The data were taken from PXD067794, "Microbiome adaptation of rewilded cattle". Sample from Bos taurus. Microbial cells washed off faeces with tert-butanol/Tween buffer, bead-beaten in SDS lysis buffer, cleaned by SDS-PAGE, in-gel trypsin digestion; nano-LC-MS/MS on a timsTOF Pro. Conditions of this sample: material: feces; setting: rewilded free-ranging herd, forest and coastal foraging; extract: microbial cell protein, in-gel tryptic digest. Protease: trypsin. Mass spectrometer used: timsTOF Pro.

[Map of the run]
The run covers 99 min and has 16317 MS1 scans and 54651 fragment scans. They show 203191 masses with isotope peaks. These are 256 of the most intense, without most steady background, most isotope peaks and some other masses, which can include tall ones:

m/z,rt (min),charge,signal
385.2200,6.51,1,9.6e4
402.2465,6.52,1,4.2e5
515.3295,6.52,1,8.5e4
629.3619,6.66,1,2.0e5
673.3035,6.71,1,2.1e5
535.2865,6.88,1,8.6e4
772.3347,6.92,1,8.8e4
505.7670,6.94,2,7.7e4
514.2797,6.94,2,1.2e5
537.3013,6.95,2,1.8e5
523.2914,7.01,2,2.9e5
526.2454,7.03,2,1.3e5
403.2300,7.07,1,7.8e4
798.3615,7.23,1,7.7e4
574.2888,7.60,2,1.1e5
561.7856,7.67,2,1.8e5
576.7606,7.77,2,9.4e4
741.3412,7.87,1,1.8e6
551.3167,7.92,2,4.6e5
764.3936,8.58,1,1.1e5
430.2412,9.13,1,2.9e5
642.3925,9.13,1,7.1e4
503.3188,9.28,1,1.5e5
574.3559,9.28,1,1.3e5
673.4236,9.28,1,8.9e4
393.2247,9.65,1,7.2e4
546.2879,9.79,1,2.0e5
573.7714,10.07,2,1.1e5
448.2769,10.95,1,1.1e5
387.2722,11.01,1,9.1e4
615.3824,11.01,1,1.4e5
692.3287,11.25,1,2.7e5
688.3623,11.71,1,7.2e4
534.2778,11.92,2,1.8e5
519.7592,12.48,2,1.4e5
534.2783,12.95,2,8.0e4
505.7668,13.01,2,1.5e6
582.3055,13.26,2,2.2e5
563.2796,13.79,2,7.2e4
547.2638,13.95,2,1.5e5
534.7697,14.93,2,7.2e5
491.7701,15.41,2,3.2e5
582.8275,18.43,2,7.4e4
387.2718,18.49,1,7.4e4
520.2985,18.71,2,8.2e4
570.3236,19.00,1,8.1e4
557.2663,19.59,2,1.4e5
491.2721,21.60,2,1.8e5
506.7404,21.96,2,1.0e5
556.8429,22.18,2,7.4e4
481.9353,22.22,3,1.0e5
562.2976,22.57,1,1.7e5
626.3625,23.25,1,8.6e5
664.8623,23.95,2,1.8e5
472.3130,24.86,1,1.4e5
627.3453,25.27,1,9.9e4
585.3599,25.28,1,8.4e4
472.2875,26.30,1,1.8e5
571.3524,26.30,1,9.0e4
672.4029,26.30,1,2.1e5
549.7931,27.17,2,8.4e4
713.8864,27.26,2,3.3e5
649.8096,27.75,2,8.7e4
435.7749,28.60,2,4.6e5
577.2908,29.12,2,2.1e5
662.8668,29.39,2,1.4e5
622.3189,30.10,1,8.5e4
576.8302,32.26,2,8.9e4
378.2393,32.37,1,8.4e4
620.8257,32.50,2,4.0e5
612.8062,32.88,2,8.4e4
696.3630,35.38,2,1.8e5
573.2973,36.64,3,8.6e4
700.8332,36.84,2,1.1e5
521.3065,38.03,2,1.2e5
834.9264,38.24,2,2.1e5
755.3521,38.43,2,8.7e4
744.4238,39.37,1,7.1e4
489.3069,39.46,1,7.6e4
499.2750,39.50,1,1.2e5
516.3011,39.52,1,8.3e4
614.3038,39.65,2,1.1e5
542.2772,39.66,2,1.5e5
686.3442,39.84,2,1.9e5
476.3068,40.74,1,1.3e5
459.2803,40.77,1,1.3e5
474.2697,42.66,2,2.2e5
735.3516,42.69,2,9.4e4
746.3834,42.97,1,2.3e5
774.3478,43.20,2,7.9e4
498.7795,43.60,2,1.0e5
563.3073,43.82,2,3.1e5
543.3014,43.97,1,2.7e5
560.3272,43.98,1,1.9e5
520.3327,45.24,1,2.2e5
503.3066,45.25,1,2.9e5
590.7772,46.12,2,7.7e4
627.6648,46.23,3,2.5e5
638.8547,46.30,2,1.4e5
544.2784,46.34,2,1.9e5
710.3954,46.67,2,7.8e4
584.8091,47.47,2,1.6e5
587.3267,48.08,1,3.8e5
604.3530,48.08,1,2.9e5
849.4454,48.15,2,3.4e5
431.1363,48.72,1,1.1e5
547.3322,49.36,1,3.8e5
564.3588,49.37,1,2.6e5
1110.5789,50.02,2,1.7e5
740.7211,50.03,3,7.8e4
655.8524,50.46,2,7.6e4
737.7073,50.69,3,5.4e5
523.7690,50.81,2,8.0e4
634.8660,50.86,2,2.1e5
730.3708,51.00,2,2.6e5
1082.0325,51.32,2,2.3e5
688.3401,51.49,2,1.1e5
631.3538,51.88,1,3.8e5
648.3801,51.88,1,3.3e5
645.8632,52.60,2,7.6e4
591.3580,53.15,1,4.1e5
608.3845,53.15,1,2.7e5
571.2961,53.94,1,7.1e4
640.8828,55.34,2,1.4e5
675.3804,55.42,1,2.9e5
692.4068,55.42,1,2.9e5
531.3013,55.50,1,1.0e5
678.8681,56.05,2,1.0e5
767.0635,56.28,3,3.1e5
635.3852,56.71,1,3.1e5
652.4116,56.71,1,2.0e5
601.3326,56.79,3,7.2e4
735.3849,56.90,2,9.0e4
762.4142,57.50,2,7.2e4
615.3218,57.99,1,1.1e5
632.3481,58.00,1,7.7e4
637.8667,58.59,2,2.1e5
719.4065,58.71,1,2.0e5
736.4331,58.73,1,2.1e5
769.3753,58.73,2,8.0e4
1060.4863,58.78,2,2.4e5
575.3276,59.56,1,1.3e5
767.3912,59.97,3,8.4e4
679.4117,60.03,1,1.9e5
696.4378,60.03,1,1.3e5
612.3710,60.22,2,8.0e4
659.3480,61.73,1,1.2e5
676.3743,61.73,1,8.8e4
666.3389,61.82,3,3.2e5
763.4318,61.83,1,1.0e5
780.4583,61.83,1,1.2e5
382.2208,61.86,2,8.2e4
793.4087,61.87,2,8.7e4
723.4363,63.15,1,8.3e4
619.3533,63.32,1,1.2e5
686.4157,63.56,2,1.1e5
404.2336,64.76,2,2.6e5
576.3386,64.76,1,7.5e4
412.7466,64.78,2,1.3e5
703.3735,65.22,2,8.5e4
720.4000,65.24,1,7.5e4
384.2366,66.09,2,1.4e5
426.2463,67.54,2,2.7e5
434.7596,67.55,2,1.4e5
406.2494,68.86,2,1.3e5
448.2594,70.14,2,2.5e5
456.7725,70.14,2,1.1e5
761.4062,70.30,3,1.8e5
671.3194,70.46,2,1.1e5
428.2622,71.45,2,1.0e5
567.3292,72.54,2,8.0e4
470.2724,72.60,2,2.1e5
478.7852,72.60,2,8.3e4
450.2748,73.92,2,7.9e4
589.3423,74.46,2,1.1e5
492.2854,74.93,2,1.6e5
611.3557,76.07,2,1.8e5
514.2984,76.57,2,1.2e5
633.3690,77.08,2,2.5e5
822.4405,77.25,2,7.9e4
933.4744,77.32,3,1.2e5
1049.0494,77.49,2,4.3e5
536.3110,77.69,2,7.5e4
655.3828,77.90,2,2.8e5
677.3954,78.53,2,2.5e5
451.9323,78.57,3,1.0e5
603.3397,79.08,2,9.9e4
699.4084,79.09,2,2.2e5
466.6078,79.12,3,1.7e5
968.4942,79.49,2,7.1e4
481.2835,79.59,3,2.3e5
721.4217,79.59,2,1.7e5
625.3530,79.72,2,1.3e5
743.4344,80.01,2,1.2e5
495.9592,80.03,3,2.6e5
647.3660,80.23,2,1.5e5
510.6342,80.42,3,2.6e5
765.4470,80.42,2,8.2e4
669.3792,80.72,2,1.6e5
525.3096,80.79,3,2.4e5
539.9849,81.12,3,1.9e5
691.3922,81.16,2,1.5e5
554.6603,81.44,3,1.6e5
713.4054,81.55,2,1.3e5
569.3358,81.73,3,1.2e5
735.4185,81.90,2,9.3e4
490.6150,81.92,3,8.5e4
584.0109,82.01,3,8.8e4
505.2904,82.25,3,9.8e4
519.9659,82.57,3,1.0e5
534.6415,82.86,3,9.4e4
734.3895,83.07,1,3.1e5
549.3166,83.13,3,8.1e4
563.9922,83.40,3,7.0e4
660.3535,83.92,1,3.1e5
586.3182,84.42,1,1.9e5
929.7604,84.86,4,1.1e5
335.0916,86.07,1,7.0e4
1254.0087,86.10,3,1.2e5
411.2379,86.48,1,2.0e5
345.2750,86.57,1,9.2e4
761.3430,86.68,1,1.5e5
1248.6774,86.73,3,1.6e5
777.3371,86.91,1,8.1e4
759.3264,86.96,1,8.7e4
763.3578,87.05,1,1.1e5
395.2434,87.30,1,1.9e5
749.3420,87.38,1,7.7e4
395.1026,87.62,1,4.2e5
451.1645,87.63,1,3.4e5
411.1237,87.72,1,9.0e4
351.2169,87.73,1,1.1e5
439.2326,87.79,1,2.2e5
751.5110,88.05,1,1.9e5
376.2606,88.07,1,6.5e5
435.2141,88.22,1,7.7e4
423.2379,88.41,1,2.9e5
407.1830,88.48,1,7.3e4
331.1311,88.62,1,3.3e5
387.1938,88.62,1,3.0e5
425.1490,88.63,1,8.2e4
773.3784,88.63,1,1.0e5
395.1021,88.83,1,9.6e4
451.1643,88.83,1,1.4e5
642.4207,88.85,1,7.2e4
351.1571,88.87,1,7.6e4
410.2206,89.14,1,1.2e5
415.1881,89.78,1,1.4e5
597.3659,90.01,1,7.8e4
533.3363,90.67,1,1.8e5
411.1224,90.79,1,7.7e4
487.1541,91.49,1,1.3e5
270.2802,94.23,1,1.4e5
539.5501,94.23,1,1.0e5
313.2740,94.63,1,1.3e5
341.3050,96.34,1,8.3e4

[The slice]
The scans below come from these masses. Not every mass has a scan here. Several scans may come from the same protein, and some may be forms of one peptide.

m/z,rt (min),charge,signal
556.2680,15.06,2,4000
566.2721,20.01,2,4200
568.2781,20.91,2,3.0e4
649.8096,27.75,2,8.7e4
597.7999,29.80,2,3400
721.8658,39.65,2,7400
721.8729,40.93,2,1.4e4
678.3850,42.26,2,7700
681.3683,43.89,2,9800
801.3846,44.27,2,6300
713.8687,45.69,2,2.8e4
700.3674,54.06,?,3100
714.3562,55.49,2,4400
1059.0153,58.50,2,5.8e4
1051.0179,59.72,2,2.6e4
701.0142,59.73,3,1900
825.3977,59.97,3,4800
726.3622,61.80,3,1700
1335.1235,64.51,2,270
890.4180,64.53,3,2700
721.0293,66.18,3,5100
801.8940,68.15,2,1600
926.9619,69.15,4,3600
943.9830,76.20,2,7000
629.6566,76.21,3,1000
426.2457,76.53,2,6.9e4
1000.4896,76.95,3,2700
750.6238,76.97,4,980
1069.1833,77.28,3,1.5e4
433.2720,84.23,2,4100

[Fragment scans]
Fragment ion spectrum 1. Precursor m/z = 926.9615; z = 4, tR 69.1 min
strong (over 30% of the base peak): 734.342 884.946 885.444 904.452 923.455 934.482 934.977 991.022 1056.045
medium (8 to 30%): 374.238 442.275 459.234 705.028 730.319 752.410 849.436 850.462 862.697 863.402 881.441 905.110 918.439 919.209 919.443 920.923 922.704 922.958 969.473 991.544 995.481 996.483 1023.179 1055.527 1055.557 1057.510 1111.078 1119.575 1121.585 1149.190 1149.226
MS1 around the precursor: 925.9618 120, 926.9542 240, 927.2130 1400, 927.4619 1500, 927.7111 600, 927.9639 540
Matched peaks: b3 at 374.238, internal-PNNFQE at 730.319, b6 at 752.410, y15^2+ at 849.436, b7 at 881.441, y16^2+ at 884.946, y16^2+ 13C at 885.444, precursor-NH3^4+ at 922.704, precursor-NH3^4+ 13C at 922.958, y17^2+ at 934.482, y17^2+ 13C at 934.977, y18^2+ at 991.022, b8 at 995.481, b8 13C at 996.483, y27^3+ at 1023.179, y19^2+ at 1055.557, y20-NH3^2+ at 1111.078, y20^2+ at 1119.575
Match: FLLYTNENPNNFQEIVADESTIASSNFKTNRK, probability 90%

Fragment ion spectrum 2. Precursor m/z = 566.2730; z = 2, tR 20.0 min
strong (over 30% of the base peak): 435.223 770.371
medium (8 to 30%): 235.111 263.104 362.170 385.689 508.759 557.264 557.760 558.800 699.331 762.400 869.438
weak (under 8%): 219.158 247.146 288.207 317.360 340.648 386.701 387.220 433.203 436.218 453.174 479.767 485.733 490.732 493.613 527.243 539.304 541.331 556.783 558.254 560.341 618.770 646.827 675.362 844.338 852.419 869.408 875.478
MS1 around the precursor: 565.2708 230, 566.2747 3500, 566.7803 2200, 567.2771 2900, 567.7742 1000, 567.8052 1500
Matched peaks: internal-FV at 247.146, b2 at 263.104, b3 at 362.170, y6^2+ at 385.689, b4 at 433.203, y7^2+ at 435.223, y8^2+ at 508.759, y4 at 539.304, precursor-H2O^2+ at 557.264, precursor-NH3^2+ at 557.760, y5 at 699.331, y6 at 770.371, b7 at 844.338, y7-NH3 at 852.419, y7 at 869.438
Match: DFVAC[+57.0215]NHLR, probability 99%

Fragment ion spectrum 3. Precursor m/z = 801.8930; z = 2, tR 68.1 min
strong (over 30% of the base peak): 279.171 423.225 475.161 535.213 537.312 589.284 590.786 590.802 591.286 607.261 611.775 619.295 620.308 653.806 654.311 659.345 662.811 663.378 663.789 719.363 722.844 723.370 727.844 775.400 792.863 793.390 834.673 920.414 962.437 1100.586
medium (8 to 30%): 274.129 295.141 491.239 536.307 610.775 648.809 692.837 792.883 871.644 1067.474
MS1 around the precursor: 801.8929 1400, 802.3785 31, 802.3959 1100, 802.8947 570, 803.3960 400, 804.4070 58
Matched peaks: y2 at 279.171, y4 at 423.225, b4 at 535.213, y5 at 536.307, b10^2+ at 590.786, y11-NH3^2+ at 590.802, b11-NH3^2+ at 610.775, b11^2+ at 619.295, b12-H2O^2+ at 653.806, b12-NH3^2+ at 654.311, b12^2+ at 662.811, b13-NH3^2+ at 727.844, precursor-H2O^2+ at 792.883, precursor-NH3^2+ at 793.390, b8 at 920.414, b9 at 1067.474
Match: NYQEAKDAFLGSFL, probability 75%

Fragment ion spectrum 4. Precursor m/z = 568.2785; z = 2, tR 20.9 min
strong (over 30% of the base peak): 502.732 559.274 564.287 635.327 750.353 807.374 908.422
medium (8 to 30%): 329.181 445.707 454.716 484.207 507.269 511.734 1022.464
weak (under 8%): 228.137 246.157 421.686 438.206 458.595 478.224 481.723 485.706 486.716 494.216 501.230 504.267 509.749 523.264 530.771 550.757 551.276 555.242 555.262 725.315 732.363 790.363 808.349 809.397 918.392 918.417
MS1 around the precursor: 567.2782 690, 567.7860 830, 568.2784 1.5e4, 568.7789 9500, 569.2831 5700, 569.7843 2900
Matched peaks: b2 at 228.137, y2 at 246.157, b3 at 329.181, y9-H2O^2+ at 445.707, y9^2+ at 454.716, b5-NH3 at 484.207, b5 at 501.230, y10-H2O^2+ at 502.732, y4 at 507.269, y10^2+ at 511.734, b6-NH3 at 555.242, precursor-H2O^2+ at 559.274, y5 at 564.287, y6 at 635.327, b8-H2O at 725.315, y7 at 750.353, y8 at 807.374, y9 at 908.422, y10 at 1022.464
Match: LNTGDAGNFAR, probability 99%

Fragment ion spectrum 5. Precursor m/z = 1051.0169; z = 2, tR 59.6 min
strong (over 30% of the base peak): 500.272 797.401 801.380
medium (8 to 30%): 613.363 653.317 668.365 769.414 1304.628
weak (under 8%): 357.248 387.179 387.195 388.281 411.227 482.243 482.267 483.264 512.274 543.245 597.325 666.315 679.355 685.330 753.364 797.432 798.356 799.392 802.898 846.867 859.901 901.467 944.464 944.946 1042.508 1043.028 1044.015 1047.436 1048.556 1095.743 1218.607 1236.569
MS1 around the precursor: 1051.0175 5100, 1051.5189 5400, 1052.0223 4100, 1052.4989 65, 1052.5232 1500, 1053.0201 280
Matched peaks: b5-H2O at 482.267, b5 at 500.272, b6 at 597.325, y5 at 613.363, b7 at 668.365, b8 at 797.401, y14^2+ at 801.380, precursor-NH3^2+ at 1042.508, y11 at 1304.628
Match: ITGLDPAEPC[+57.0215]FEGTPELVR, probability 90%

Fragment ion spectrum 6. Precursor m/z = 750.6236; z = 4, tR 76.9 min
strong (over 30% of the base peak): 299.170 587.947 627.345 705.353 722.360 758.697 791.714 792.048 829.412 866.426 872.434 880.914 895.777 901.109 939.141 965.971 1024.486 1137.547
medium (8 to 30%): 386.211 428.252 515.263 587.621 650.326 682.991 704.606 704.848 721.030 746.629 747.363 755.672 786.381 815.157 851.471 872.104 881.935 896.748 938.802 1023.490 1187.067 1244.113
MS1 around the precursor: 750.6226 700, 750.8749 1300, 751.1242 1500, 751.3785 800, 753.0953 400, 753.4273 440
Matched peaks: b3 at 299.170, b4 at 386.211, internal-SQIV at 428.252, y14^3+ at 587.621, b6 at 627.345, y19^3+ at 758.697, y20^3+ at 791.714, y20^3+ 13C at 792.048, y21^3+ at 829.412, y22^3+ at 872.104, y22^3+ 13C at 872.434, y14^2+ at 880.914, y23^3+ at 901.109, y24^3+ at 938.802, y16^2+ at 965.971, y17^2+ at 1023.490, y19^2+ at 1137.547, y20^2+ at 1187.067
Match: NALSQIVDIDGIWEGTRDFVAC[+57.0215]NHLR, probability 90%

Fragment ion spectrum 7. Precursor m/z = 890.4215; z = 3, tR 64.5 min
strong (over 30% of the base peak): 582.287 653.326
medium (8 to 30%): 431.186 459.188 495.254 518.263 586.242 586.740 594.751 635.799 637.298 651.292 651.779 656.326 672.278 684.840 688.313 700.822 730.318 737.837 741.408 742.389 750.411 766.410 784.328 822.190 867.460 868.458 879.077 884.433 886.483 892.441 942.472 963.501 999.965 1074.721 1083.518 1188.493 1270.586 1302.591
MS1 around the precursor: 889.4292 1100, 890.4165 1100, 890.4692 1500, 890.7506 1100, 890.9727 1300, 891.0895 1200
Matched peaks: a4 at 431.186, b4 at 459.188, y4 at 495.254, internal-FQEI at 518.263, y5 at 582.287, y6 at 653.326, y13^2+ at 684.840, internal-PNNFQE at 730.318, y7 at 766.410, b7 at 784.328, y8 at 867.460, y10 at 1083.518, b10 at 1188.493
Match: TNENPNNFQEIVADESTIASSNFK, probability 90%

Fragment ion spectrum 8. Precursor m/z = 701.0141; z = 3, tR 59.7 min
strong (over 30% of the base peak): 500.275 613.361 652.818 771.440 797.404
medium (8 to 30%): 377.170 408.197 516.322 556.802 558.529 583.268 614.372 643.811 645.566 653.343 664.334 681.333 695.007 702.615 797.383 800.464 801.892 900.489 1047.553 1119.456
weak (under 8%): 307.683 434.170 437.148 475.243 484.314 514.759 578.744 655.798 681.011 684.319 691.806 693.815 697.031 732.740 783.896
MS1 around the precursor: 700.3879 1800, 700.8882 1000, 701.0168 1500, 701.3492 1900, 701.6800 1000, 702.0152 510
Same neutral mass as scan 5, in a different charge state and at about the same time. Recurring here: that scan's b5, b8 and y5.
Matched peaks: internal-C[+57.0215]FE at 437.148, b5 at 500.275, y4 at 516.322, y5 at 613.361, y11-H2O^2+ at 643.811, y11^2+ at 652.818, precursor-H2O^3+ at 695.007, y7 at 771.440, b8 at 797.404, y8 at 900.489, y9 at 1047.553
Match: ITGLDPAEPC[+57.0215]FEGTPELVR, probability 90%

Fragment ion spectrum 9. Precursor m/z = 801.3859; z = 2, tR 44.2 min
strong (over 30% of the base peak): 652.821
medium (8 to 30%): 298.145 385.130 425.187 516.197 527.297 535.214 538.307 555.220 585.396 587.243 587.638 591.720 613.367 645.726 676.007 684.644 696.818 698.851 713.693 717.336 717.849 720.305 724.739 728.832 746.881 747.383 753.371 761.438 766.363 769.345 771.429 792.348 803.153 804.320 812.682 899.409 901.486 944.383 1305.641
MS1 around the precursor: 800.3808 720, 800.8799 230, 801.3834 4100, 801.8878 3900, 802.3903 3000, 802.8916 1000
Against scan 8, this peptide measures about 499.26 Da lighter. Recurring here: that scan's y5, y7 and y11^2+. Shifted by that mass: that scan's b8 to 298.145 (b3 here).
Matched peaks: b3 at 298.145, b5 at 555.220, y5 at 613.367, y11^2+ at 652.821, y12^2+ at 717.336, y7 at 771.429
Match: PAEPC[+57.0215]FEGTPELVR, probability 80%

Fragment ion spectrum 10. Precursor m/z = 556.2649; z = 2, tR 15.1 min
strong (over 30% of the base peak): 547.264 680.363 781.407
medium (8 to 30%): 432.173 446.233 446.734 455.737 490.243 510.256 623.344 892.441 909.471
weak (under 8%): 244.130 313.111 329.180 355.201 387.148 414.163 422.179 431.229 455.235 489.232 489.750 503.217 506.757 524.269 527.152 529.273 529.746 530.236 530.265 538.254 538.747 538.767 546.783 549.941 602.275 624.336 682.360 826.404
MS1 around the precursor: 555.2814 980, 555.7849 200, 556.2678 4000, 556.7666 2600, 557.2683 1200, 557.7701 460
Matched peaks: b3-H2O at 313.111, y3-H2O at 329.180, b4-H2O at 414.163, b4 at 432.173, y8-H2O^2+ at 446.233, y8^2+ at 455.235, y8^2+ 13C at 455.737, y9-H2O^2+ at 489.750, y9-NH3^2+ at 490.243, y4 at 510.256, precursor-H2O^2+ at 547.264, b6 at 602.275, y5 at 623.344, y6 at 680.363, y7 at 781.407, y8-NH3 at 892.441, y8 at 909.471
Match: DSQTGLYEAK, probability 99%

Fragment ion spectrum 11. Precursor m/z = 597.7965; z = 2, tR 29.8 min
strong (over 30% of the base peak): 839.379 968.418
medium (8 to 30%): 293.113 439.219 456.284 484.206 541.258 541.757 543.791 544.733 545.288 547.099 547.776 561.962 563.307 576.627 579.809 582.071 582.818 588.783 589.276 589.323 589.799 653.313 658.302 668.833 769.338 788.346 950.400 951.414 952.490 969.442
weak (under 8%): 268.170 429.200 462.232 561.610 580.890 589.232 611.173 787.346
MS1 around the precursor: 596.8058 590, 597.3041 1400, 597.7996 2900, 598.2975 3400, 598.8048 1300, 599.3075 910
Matched peaks: y2-H2O at 293.113, internal-LEGE at 429.200, y3 at 439.219, y9^2+ at 541.258, y9^2+ 13C at 541.757, y5 at 653.313, y7 at 839.379, y8-H2O at 950.400, y8 at 968.418
Match: LLEGEDVKEY, probability 99%

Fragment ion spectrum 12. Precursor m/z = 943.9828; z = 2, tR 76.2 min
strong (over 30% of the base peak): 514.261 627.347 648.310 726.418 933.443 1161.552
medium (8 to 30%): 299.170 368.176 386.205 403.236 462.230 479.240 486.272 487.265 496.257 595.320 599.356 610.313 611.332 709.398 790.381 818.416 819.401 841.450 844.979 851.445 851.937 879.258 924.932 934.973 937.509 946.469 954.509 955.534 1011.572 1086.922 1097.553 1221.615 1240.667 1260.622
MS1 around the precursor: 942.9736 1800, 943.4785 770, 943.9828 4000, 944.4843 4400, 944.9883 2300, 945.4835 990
Against scan 6, the neutral mass is about 1112.51 Da lighter. Recurring here: that scan's b3, b4 and b6.
Matched peaks: b3 at 299.170, b4 at 386.205, y4 at 462.230, b5-H2O at 496.257, b5 at 514.261, b6-NH3 at 610.313, b6 at 627.347, y5 at 648.310, b7 at 726.418, y7 at 818.416, b8 at 841.450, y15^2+ at 851.445, y8 at 933.443, precursor-H2O^2+ at 934.973, b9-NH3 at 937.509, y10 at 1161.552, y11 at 1260.622
Match: NALSQIVDIDGIWEGTR, probability 99%

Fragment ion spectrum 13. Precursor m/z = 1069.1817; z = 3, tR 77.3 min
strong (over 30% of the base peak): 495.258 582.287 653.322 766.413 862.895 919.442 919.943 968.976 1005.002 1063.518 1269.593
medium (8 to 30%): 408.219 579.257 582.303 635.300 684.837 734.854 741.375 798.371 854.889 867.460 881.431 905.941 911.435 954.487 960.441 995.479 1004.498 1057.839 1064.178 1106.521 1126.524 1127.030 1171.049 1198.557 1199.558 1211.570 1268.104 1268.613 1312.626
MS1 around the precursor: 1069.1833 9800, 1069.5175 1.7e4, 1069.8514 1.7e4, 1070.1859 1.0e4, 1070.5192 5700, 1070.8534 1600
Compared with scan 1, the neutral mass is about 499.29 Da lighter. Recurring here: that scan's b7 and b8. Moved by the same mass, divided by the ion's charge: that scan's y16^2+ to 635.300 (y12^2+ here), y17^2+ to 684.837 (y13^2+ here), y18^2+ to 741.375 (y14^2+ here).
Matched peaks: y3 at 408.219, y4 at 495.258, y5 at 582.287, y12^2+ at 635.300, y6 at 653.322, y13^2+ at 684.837, y14^2+ at 741.375, y7 at 766.413, y8 at 867.460, b7 at 881.431, y9 at 954.487, b8 at 995.479, precursor-NH3^3+ at 1063.518, y11 at 1198.557, y11 13C at 1199.558, y12 at 1269.593
Match: FLLYTNENPNNFQEIVADESTIASSNFK, probability 90%

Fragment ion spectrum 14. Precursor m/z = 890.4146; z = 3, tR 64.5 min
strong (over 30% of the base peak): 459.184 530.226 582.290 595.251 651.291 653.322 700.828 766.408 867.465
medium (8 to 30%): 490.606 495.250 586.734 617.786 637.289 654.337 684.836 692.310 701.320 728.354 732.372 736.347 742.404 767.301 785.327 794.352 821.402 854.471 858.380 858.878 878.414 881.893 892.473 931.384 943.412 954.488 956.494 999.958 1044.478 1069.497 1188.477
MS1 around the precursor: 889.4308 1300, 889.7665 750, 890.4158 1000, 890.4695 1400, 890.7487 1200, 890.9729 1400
The same precursor as scan 7 and at about the same time. Shared peaks include that scan's b4, b10, y4, y5, y6, y7, y8 and y13^2+.
Matched peaks: b4 at 459.184, y4 at 495.250, y5 at 582.290, y6 at 653.322, y13^2+ at 684.836, y14-H2O^2+ at 732.372, y7 at 766.408, b7-NH3 at 767.301, y8 at 867.465, b8 at 931.384, y9 at 954.488, b10 at 1188.477
Match: TNENPNNFQEIVADESTIASSNFK, probability 90%

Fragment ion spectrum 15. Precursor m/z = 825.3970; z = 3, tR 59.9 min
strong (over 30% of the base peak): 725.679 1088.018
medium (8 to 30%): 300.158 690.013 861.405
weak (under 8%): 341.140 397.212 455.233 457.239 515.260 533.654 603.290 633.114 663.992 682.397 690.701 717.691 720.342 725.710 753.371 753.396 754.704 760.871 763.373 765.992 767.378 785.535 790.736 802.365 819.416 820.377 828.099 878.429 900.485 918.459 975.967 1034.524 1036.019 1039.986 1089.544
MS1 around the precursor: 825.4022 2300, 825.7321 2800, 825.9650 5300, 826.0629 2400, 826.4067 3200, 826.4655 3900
Matched peaks: b3 at 300.158, b4 at 397.212, y19^3+ at 725.679, b7 at 753.371, y20^3+ at 763.373, y15^2+ at 861.405, y19^2+ at 1088.018
Match: DAIPENLP[+15.9949]PLTADFAEDKDVC[+57.0215]K, probability 10%; else DAIPENLPP[+15.9949]LTADFAEDKDVC[+57.0215]K, probability 10%
The doubt is over which residue is modified.

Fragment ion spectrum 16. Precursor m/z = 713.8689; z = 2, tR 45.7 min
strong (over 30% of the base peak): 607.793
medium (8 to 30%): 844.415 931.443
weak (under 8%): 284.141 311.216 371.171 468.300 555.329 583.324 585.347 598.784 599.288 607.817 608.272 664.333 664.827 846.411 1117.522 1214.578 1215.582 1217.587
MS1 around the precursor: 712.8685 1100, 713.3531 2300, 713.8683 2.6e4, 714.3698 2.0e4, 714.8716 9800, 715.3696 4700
Matched peaks: internal-PW at 284.141, internal-PWS at 371.171, a5 at 555.329, b5 at 583.324, y10-H2O^2+ at 598.784, y10-H2O^2+ 13C at 599.288, y10^2+ at 607.793, y11^2+ at 664.333, y7 at 844.415, y8 at 931.443, y9 at 1117.522, y10 at 1214.578, y10 13C at 1215.582
Match: VLPWSPEEVNTR, probability 90%

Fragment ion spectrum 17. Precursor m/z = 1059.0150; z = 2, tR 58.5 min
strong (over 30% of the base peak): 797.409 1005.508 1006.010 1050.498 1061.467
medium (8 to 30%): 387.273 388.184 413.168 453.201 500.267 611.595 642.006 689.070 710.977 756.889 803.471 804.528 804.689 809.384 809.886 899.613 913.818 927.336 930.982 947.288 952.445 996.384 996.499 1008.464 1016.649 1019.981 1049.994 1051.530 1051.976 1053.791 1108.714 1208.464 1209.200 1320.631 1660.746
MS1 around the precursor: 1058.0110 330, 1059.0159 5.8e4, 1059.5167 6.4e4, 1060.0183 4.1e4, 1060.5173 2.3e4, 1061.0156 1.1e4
Matched peaks: y3 at 387.273, internal-DPAE at 413.168, b5 at 500.267, b8 at 797.409, y14^2+ at 809.384, y14^2+ 13C at 809.886, precursor-NH3^2+ at 1050.498, y11 at 1320.631
Match: ITGLDPAEP[+15.9949]C[+57.0215]FEGTPELVR, probability 20%; else ITGLDPAEPC[+57.0215]FEGTP[+15.9949]ELVR, probability 15%
The doubt is over which residue is modified.

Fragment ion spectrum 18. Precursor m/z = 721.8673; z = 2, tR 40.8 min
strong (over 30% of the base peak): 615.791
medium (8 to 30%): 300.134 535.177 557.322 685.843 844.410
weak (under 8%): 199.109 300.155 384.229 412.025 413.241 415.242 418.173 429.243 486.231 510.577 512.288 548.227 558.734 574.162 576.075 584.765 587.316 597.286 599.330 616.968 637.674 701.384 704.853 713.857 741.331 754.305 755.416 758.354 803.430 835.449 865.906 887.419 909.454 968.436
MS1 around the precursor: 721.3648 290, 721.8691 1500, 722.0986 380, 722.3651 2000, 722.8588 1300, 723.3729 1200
Matched peaks: none made
Match: no confident match

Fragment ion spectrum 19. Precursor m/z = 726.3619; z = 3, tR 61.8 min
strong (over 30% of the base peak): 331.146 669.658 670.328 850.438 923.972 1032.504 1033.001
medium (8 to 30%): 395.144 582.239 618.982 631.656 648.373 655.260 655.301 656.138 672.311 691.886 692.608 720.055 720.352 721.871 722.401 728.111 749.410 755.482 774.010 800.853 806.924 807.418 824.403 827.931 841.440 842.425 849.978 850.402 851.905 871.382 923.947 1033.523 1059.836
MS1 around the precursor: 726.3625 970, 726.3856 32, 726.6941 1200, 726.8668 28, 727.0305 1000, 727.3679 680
Matched peaks: b3 at 331.146, y11^2+ at 648.373, y17^3+ at 669.658, y12^2+ at 691.886, precursor-H2O^3+ at 720.352, y13^2+ at 749.410, y6 at 755.482, y14^2+ at 806.924, y14^2+ 13C at 807.418, y15-H2O^2+ at 841.440, y15^2+ at 850.438, y16^2+ at 923.972, y18^2+ at 1032.504, y18^2+ 13C at 1033.001
Match: LGC[+57.0215]FSDDSPW[+15.9949]AGIIERPLK, probability 30%; else LGC[+57.0215]FSDDSP[+15.9949]WAGIIERPLK, probability 10%
The doubt is over which residue is modified.

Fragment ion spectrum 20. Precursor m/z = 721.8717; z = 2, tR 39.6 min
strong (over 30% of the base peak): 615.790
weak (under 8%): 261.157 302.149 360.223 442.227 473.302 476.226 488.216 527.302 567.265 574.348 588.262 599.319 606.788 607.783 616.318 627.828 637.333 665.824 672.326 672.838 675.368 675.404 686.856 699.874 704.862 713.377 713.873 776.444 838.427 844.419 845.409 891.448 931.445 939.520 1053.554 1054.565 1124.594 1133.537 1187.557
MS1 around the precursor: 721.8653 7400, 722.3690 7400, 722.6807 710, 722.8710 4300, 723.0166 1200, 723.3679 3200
Matched peaks: y9^2+ at 567.265, b5 at 599.319, y10-H2O^2+ at 606.788, y10^2+ at 615.790, y11^2+ at 672.326, y7 at 844.419, y8 at 931.445, y9 at 1133.537
Match: VLPW[+15.9949]SPEEVNTR, probability 40%

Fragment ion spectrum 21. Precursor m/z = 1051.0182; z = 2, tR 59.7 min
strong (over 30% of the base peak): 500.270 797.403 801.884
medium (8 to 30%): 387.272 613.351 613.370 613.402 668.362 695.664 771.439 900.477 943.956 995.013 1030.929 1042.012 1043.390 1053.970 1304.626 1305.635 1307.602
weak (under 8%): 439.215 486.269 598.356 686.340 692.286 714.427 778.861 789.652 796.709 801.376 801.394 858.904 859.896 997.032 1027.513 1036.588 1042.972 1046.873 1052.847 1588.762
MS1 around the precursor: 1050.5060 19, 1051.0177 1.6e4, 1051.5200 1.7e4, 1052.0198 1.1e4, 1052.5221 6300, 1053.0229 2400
The same neutral mass as scan 8, at another charge and at about the same time. Shared peaks include scan 8's b5, b8, y5, y7 and y8.
Matched peaks: y3 at 387.272, b5 at 500.270, y5 at 613.370, b7 at 668.362, y6 at 714.427, y7 at 771.439, b8 at 797.403, y14^2+ at 801.376, y15^2+ at 858.904, y8 at 900.477, y17^2+ at 943.956, precursor-H2O^2+ at 1042.012, y11 at 1304.626
Match: ITGLDPAEPC[+57.0215]FEGTPELVR, probability 99%

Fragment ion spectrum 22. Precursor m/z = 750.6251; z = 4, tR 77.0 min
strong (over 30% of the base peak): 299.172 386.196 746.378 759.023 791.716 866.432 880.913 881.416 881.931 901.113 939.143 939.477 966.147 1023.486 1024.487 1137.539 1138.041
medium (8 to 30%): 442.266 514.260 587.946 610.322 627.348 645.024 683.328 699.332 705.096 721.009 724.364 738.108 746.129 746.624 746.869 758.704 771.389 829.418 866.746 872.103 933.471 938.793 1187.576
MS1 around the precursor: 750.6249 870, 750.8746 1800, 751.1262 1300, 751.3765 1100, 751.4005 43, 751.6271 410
The same precursor as scan 6 and at about the same time. The peaks in common include scan 6's y17^2+, y19^2+, y19^3+, y20^3+, y21^3+, y22^3+, y23^3+ and y24^3+.
Matched peaks: b3 at 299.172, b4 at 386.196, internal-LSQI at 442.266, b5 at 514.260, b6-NH3 at 610.322, b6 at 627.348, y5 at 699.332, precursor-H2O^4+ at 746.129, precursor-NH3^4+ at 746.378, precursor-NH3^4+ 13C at 746.624, precursor-NH3^4+ 13C2 at 746.869, y19^3+ at 758.704, y20^3+ at 791.716, y21^3+ at 829.418, y22^3+ at 872.103, y14^2+ at 880.913, y23^3+ at 901.113, y24^3+ at 938.793, y17^2+ at 1023.486, y19^2+ at 1137.539, y19^2+ 13C at 1138.041
Match: NALSQIVDIDGIWEGTRDFVAC[+57.0215]NHLR, probability 90%

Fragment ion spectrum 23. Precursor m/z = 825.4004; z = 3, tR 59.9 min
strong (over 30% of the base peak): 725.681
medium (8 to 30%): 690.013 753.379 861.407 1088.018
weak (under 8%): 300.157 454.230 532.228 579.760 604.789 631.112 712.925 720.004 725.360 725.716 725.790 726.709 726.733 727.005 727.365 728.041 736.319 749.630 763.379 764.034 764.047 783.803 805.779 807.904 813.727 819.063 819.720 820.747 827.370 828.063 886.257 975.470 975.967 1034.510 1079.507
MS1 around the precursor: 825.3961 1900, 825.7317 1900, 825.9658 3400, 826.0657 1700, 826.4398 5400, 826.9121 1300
Matched peaks: none made
Match: no peptide assigned

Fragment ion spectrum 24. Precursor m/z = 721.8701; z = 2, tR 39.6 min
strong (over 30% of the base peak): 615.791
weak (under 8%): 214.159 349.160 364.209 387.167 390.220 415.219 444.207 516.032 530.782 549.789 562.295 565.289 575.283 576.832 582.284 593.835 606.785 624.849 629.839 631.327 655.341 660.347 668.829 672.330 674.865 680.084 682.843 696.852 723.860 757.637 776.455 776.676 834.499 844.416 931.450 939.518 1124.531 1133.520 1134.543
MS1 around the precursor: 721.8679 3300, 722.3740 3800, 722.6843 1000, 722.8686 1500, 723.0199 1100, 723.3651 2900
Matched peaks: internal-PW[+15.9949]S at 387.167, internal-EVNT at 444.207, y10-H2O^2+ at 606.785, y10^2+ at 615.791, y11^2+ at 672.330, y7 at 844.416, y8 at 931.450, y9 at 1133.520
Match: VLPW[+15.9949]SPEEVNTR, probability 40%

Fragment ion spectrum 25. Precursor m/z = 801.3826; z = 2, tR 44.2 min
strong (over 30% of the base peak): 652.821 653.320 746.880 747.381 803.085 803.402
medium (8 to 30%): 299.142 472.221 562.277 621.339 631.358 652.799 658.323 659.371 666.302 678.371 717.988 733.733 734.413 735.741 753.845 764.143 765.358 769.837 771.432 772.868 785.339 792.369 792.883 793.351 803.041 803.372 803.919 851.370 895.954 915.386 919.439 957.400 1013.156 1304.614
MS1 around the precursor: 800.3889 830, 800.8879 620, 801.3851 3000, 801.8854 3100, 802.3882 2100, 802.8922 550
Matched peaks: y11^2+ at 652.821, y11^2+ 13C at 653.320, y7 at 771.432, precursor-H2O^2+ at 792.369, precursor-NH3^2+ at 792.883, y11 at 1304.614
Match: PAEPC[+57.0215]FEGTPELVR, probability 45%

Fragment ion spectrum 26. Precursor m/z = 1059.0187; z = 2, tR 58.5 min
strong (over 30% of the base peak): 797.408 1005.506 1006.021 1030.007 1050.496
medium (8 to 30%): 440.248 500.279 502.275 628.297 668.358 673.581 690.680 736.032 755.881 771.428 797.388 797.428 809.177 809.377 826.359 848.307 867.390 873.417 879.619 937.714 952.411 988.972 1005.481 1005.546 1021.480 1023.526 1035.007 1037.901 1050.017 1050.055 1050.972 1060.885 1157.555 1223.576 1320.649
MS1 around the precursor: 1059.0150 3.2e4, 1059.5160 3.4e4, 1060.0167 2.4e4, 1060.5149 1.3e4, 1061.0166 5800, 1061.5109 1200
Matched peaks: none made
Match: no reliable match

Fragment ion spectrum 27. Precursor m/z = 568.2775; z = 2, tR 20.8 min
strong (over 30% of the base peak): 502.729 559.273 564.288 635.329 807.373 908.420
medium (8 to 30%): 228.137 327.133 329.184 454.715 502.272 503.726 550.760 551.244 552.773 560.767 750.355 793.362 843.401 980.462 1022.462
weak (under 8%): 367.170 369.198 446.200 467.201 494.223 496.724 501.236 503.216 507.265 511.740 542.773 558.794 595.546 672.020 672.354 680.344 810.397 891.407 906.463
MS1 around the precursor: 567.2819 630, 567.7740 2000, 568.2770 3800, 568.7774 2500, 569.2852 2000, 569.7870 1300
The same precursor as scan 4 and at about the same time. Shared peaks include scan 4's y5, y6, y7, y8, y9, y9^2+, y10 and y10^2+.
Matched peaks: b2 at 228.137, b3 at 329.184, y7-NH3^2+ at 367.170, y9-NH3^2+ at 446.200, y9^2+ at 454.715, b5 at 501.236, y10-H2O^2+ at 502.729, y10-NH3^2+ at 503.216, y4 at 507.265, y10^2+ at 511.740, precursor-H2O^2+ at 559.273, y5 at 564.288, y6 at 635.329, y7 at 750.355, y8 at 807.373, y9-NH3 at 891.407, y9 at 908.420, y10 at 1022.462
Match: LNTGDAGNFAR, probability 99%

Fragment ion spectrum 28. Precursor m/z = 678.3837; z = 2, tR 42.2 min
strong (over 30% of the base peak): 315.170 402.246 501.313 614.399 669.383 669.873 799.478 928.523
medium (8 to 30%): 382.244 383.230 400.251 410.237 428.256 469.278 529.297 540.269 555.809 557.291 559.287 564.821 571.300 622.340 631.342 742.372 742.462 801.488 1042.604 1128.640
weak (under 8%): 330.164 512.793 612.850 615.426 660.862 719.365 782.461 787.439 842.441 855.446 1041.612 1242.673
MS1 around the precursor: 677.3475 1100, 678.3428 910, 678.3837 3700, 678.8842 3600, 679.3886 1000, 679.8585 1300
Matched peaks: b3 at 315.170, internal-SLE at 330.164, y3 at 402.246, b4-H2O at 410.237, b4 at 428.256, internal-QLVQ at 469.278, y4 at 501.313, y9-NH3^2+ at 512.793, a5 at 529.297, b5-NH3 at 540.269, y10-H2O^2+ at 555.809, b5 at 557.291, y10^2+ at 564.821, y11-H2O^2+ at 612.850, y5 at 614.399, precursor-H2O^2+ at 669.383, precursor-NH3^2+ at 669.873, b7 at 742.372, y6 at 742.462, y7-NH3 at 782.461, y7 at 799.478, b8 at 855.446, y8 at 928.523, y9 at 1041.612, y10 at 1128.640, y11 at 1242.673
Match: LNSLEGQLVQVR, probability 99%

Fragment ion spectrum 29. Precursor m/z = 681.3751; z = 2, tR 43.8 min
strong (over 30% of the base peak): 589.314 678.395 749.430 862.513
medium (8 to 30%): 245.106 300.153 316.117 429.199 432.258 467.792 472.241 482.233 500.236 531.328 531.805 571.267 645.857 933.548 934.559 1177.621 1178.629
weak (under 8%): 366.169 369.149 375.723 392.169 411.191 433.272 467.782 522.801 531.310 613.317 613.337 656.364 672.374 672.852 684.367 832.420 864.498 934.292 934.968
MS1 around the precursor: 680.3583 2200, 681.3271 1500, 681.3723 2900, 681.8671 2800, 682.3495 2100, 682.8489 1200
Matched peaks: internal-DAL at 300.153, b3 at 316.117, b4-H2O at 411.191, b4 at 429.199, a5 at 472.241, b5-H2O at 482.233, b5 at 500.236, b6 at 613.317, a7 at 656.364, precursor-H2O^2+ at 672.374, precursor-NH3^2+ at 672.852, y5 at 678.395, b7 at 684.367, y6 at 749.430, y7 at 862.513, y8 at 933.548
Match: EDALALAREVFK, probability 45%; else EDALLAAREVFK, probability 30%
Two adjacent residues could be the other way round.

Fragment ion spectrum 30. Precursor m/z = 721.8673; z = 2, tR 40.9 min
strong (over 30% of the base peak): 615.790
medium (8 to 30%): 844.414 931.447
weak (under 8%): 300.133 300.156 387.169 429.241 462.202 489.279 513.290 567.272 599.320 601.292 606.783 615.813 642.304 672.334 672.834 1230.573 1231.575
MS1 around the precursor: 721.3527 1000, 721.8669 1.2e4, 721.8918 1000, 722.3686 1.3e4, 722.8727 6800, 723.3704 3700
Matched peaks: internal-PW[+15.9949] at 300.133, internal-PW[+15.9949]S at 387.169, y4 at 489.279, y9^2+ at 567.272, b5 at 599.320, y5-NH3 at 601.292, y10-H2O^2+ at 606.783, y10^2+ at 615.790, y11^2+ at 672.334, y11^2+ 13C at 672.834, y7 at 844.414, y8 at 931.447, y10 at 1230.573
Match: VLPW[+15.9949]SPEEVNTR, probability 35%; else VLP[+15.9949]WSPEEVNTR, probability 5%
The doubt is over which residue is modified.

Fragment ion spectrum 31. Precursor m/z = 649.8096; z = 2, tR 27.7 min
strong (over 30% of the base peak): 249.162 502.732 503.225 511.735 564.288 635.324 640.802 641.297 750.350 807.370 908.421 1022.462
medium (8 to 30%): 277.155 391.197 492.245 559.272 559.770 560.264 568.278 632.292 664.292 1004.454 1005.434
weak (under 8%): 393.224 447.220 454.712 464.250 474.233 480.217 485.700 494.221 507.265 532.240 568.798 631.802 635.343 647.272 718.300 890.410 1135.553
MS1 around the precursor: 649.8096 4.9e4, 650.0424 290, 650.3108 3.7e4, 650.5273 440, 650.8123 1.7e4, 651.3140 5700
Compared with scan 4, the neutral mass is about 163.06 Da heavier. Recurring here: that scan's y5, y6, y7, y8, y9, y9^2+, y10 and y10^2+. Moved by the same mass: scan 4's b2 to 391.197 (b3 here), b3 to 492.245 (b4 here), b5 to 664.292 (b6 here).
Matched peaks: a2 at 249.162, b2 at 277.155, b3 at 391.197, y3 at 393.224, y9^2+ at 454.712, a4 at 464.250, b4-H2O at 474.233, b4 at 492.245, y10-H2O^2+ at 502.732, y10-NH3^2+ at 503.225, y4 at 507.265, y10^2+ at 511.735, b5-NH3 at 532.240, y11-H2O^2+ at 559.272, y11-NH3^2+ at 559.770, y5 at 564.288, y11^2+ at 568.278, y6 at 635.324, precursor-H2O^2+ at 640.802, precursor-NH3^2+ at 641.297, b6-NH3 at 647.272, b6 at 664.292, b7-NH3 at 718.300, y7 at 750.350, y8 at 807.370, y9-H2O at 890.410, y9 at 908.421, y10-H2O at 1004.454, y10-NH3 at 1005.434, y10 at 1022.462, y11 at 1135.553
Match: YLNTGDAGNFAR, probability 99%

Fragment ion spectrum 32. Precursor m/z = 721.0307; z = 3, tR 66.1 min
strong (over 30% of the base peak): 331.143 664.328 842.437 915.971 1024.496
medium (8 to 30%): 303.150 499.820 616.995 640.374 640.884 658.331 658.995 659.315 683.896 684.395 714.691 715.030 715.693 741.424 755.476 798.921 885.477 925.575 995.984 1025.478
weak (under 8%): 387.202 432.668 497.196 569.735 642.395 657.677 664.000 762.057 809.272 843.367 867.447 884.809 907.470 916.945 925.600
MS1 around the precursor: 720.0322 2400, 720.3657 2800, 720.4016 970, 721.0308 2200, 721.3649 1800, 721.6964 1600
Matched peaks: a3 at 303.150, b3 at 331.143, y11^2+ at 640.374, y5 at 642.395, y17^3+ at 664.328, y12^2+ at 683.896, y12^2+ 13C at 684.395, precursor-H2O^3+ at 715.030, y6 at 755.476, y14^2+ at 798.921, y15^2+ at 842.437, y16^2+ at 915.971, y8 at 925.575, y17^2+ at 995.984, y18^2+ at 1024.496
Match: LGC[+57.0215]FSDDSPWAGIIERPLK, probability 99%

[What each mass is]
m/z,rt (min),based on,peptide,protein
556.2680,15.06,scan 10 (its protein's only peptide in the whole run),DSQTGLYEAK,Calcium-activated chloride channel regulator 1 (P54281) (rests on one peptide)
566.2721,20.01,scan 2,DFVAC[+57.0215]NHLR,PNLIP
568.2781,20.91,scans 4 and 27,LNTGDAGNFAR,PNLIP
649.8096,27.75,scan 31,YLNTGDAGNFAR,PNLIP
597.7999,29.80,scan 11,LLEGEDVKEY,KRT20 (or a close relative)
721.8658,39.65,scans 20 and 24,VLPW[+15.9949]SPEEVNTR (only a guess),"PNLIP, if the peptide is right"
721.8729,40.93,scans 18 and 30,VLPW[+15.9949]SPEEVNTR (only a guess),"PNLIP, if the peptide is right"
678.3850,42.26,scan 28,LNSLEGQLVQVR,KRT20 (or a close relative)
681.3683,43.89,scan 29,EDALALAREVFK (only a guess),-
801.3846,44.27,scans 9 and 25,PAEPC[+57.0215]FEGTPELVR (uncertain),"PNLIP, if the peptide is right"
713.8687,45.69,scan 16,VLPWSPEEVNTR,PNLIP
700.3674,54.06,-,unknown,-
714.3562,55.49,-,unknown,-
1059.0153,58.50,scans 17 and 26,ITGLDPAEP[+15.9949]C[+57.0215]FEGTPELVR (only a guess),"PNLIP, if the peptide is right"
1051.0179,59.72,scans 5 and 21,ITGLDPAEPC[+57.0215]FEGTPELVR,PNLIP
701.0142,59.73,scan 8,ITGLDPAEPC[+57.0215]FEGTPELVR,PNLIP
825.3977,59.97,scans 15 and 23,DAIPENLP[+15.9949]PLTADFAEDKDVC[+57.0215]K (only a guess),"ALB, if the peptide is right"
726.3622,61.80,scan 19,LGC[+57.0215]FSDDSPW[+15.9949]AGIIERPLK (only a guess),"PNLIP, if the peptide is right"
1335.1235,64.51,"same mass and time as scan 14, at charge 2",TNENPNNFQEIVADESTIASSNFK,PNLIP
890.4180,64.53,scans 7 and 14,TNENPNNFQEIVADESTIASSNFK,PNLIP
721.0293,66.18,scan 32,LGC[+57.0215]FSDDSPWAGIIERPLK,PNLIP
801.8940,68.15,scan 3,NYQEAKDAFLGSFL (uncertain),"ALB, if the peptide is right"
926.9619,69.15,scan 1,FLLYTNENPNNFQEIVADESTIASSNFKTNRK,PNLIP
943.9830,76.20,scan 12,NALSQIVDIDGIWEGTR,PNLIP
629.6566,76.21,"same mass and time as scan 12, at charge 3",NALSQIVDIDGIWEGTR,PNLIP
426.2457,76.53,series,"probably a PEG-type polymer or detergent, one of a series 44.026 Da apart in neutral mass",-
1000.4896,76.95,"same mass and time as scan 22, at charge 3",NALSQIVDIDGIWEGTRDFVAC[+57.0215]NHLR,PNLIP
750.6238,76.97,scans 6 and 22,NALSQIVDIDGIWEGTRDFVAC[+57.0215]NHLR,PNLIP
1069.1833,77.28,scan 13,FLLYTNENPNNFQEIVADESTIASSNFK,PNLIP
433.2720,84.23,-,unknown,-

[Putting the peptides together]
- Scans 1, 2, 4, 5, 6, 7, 8, 12, 13, 14, 16, 21, 22, 27, 31 and 32: 11 peptides of Triacylglycerol lipase (PNLIP, E1BJQ9). These scans cover residues 24-86, 189-207, 257-282 and 343-354 of its 465 residues. Scans 9, 17, 19, 20, 24, 25 and 30 may belong here too.
- Scans 11 and 28: 2 peptides of Keratin, type I cytoskeletal 20 (KRT20, A6QQQ9). These scans cover residues 332-343 and 373-382 of its 422 residues.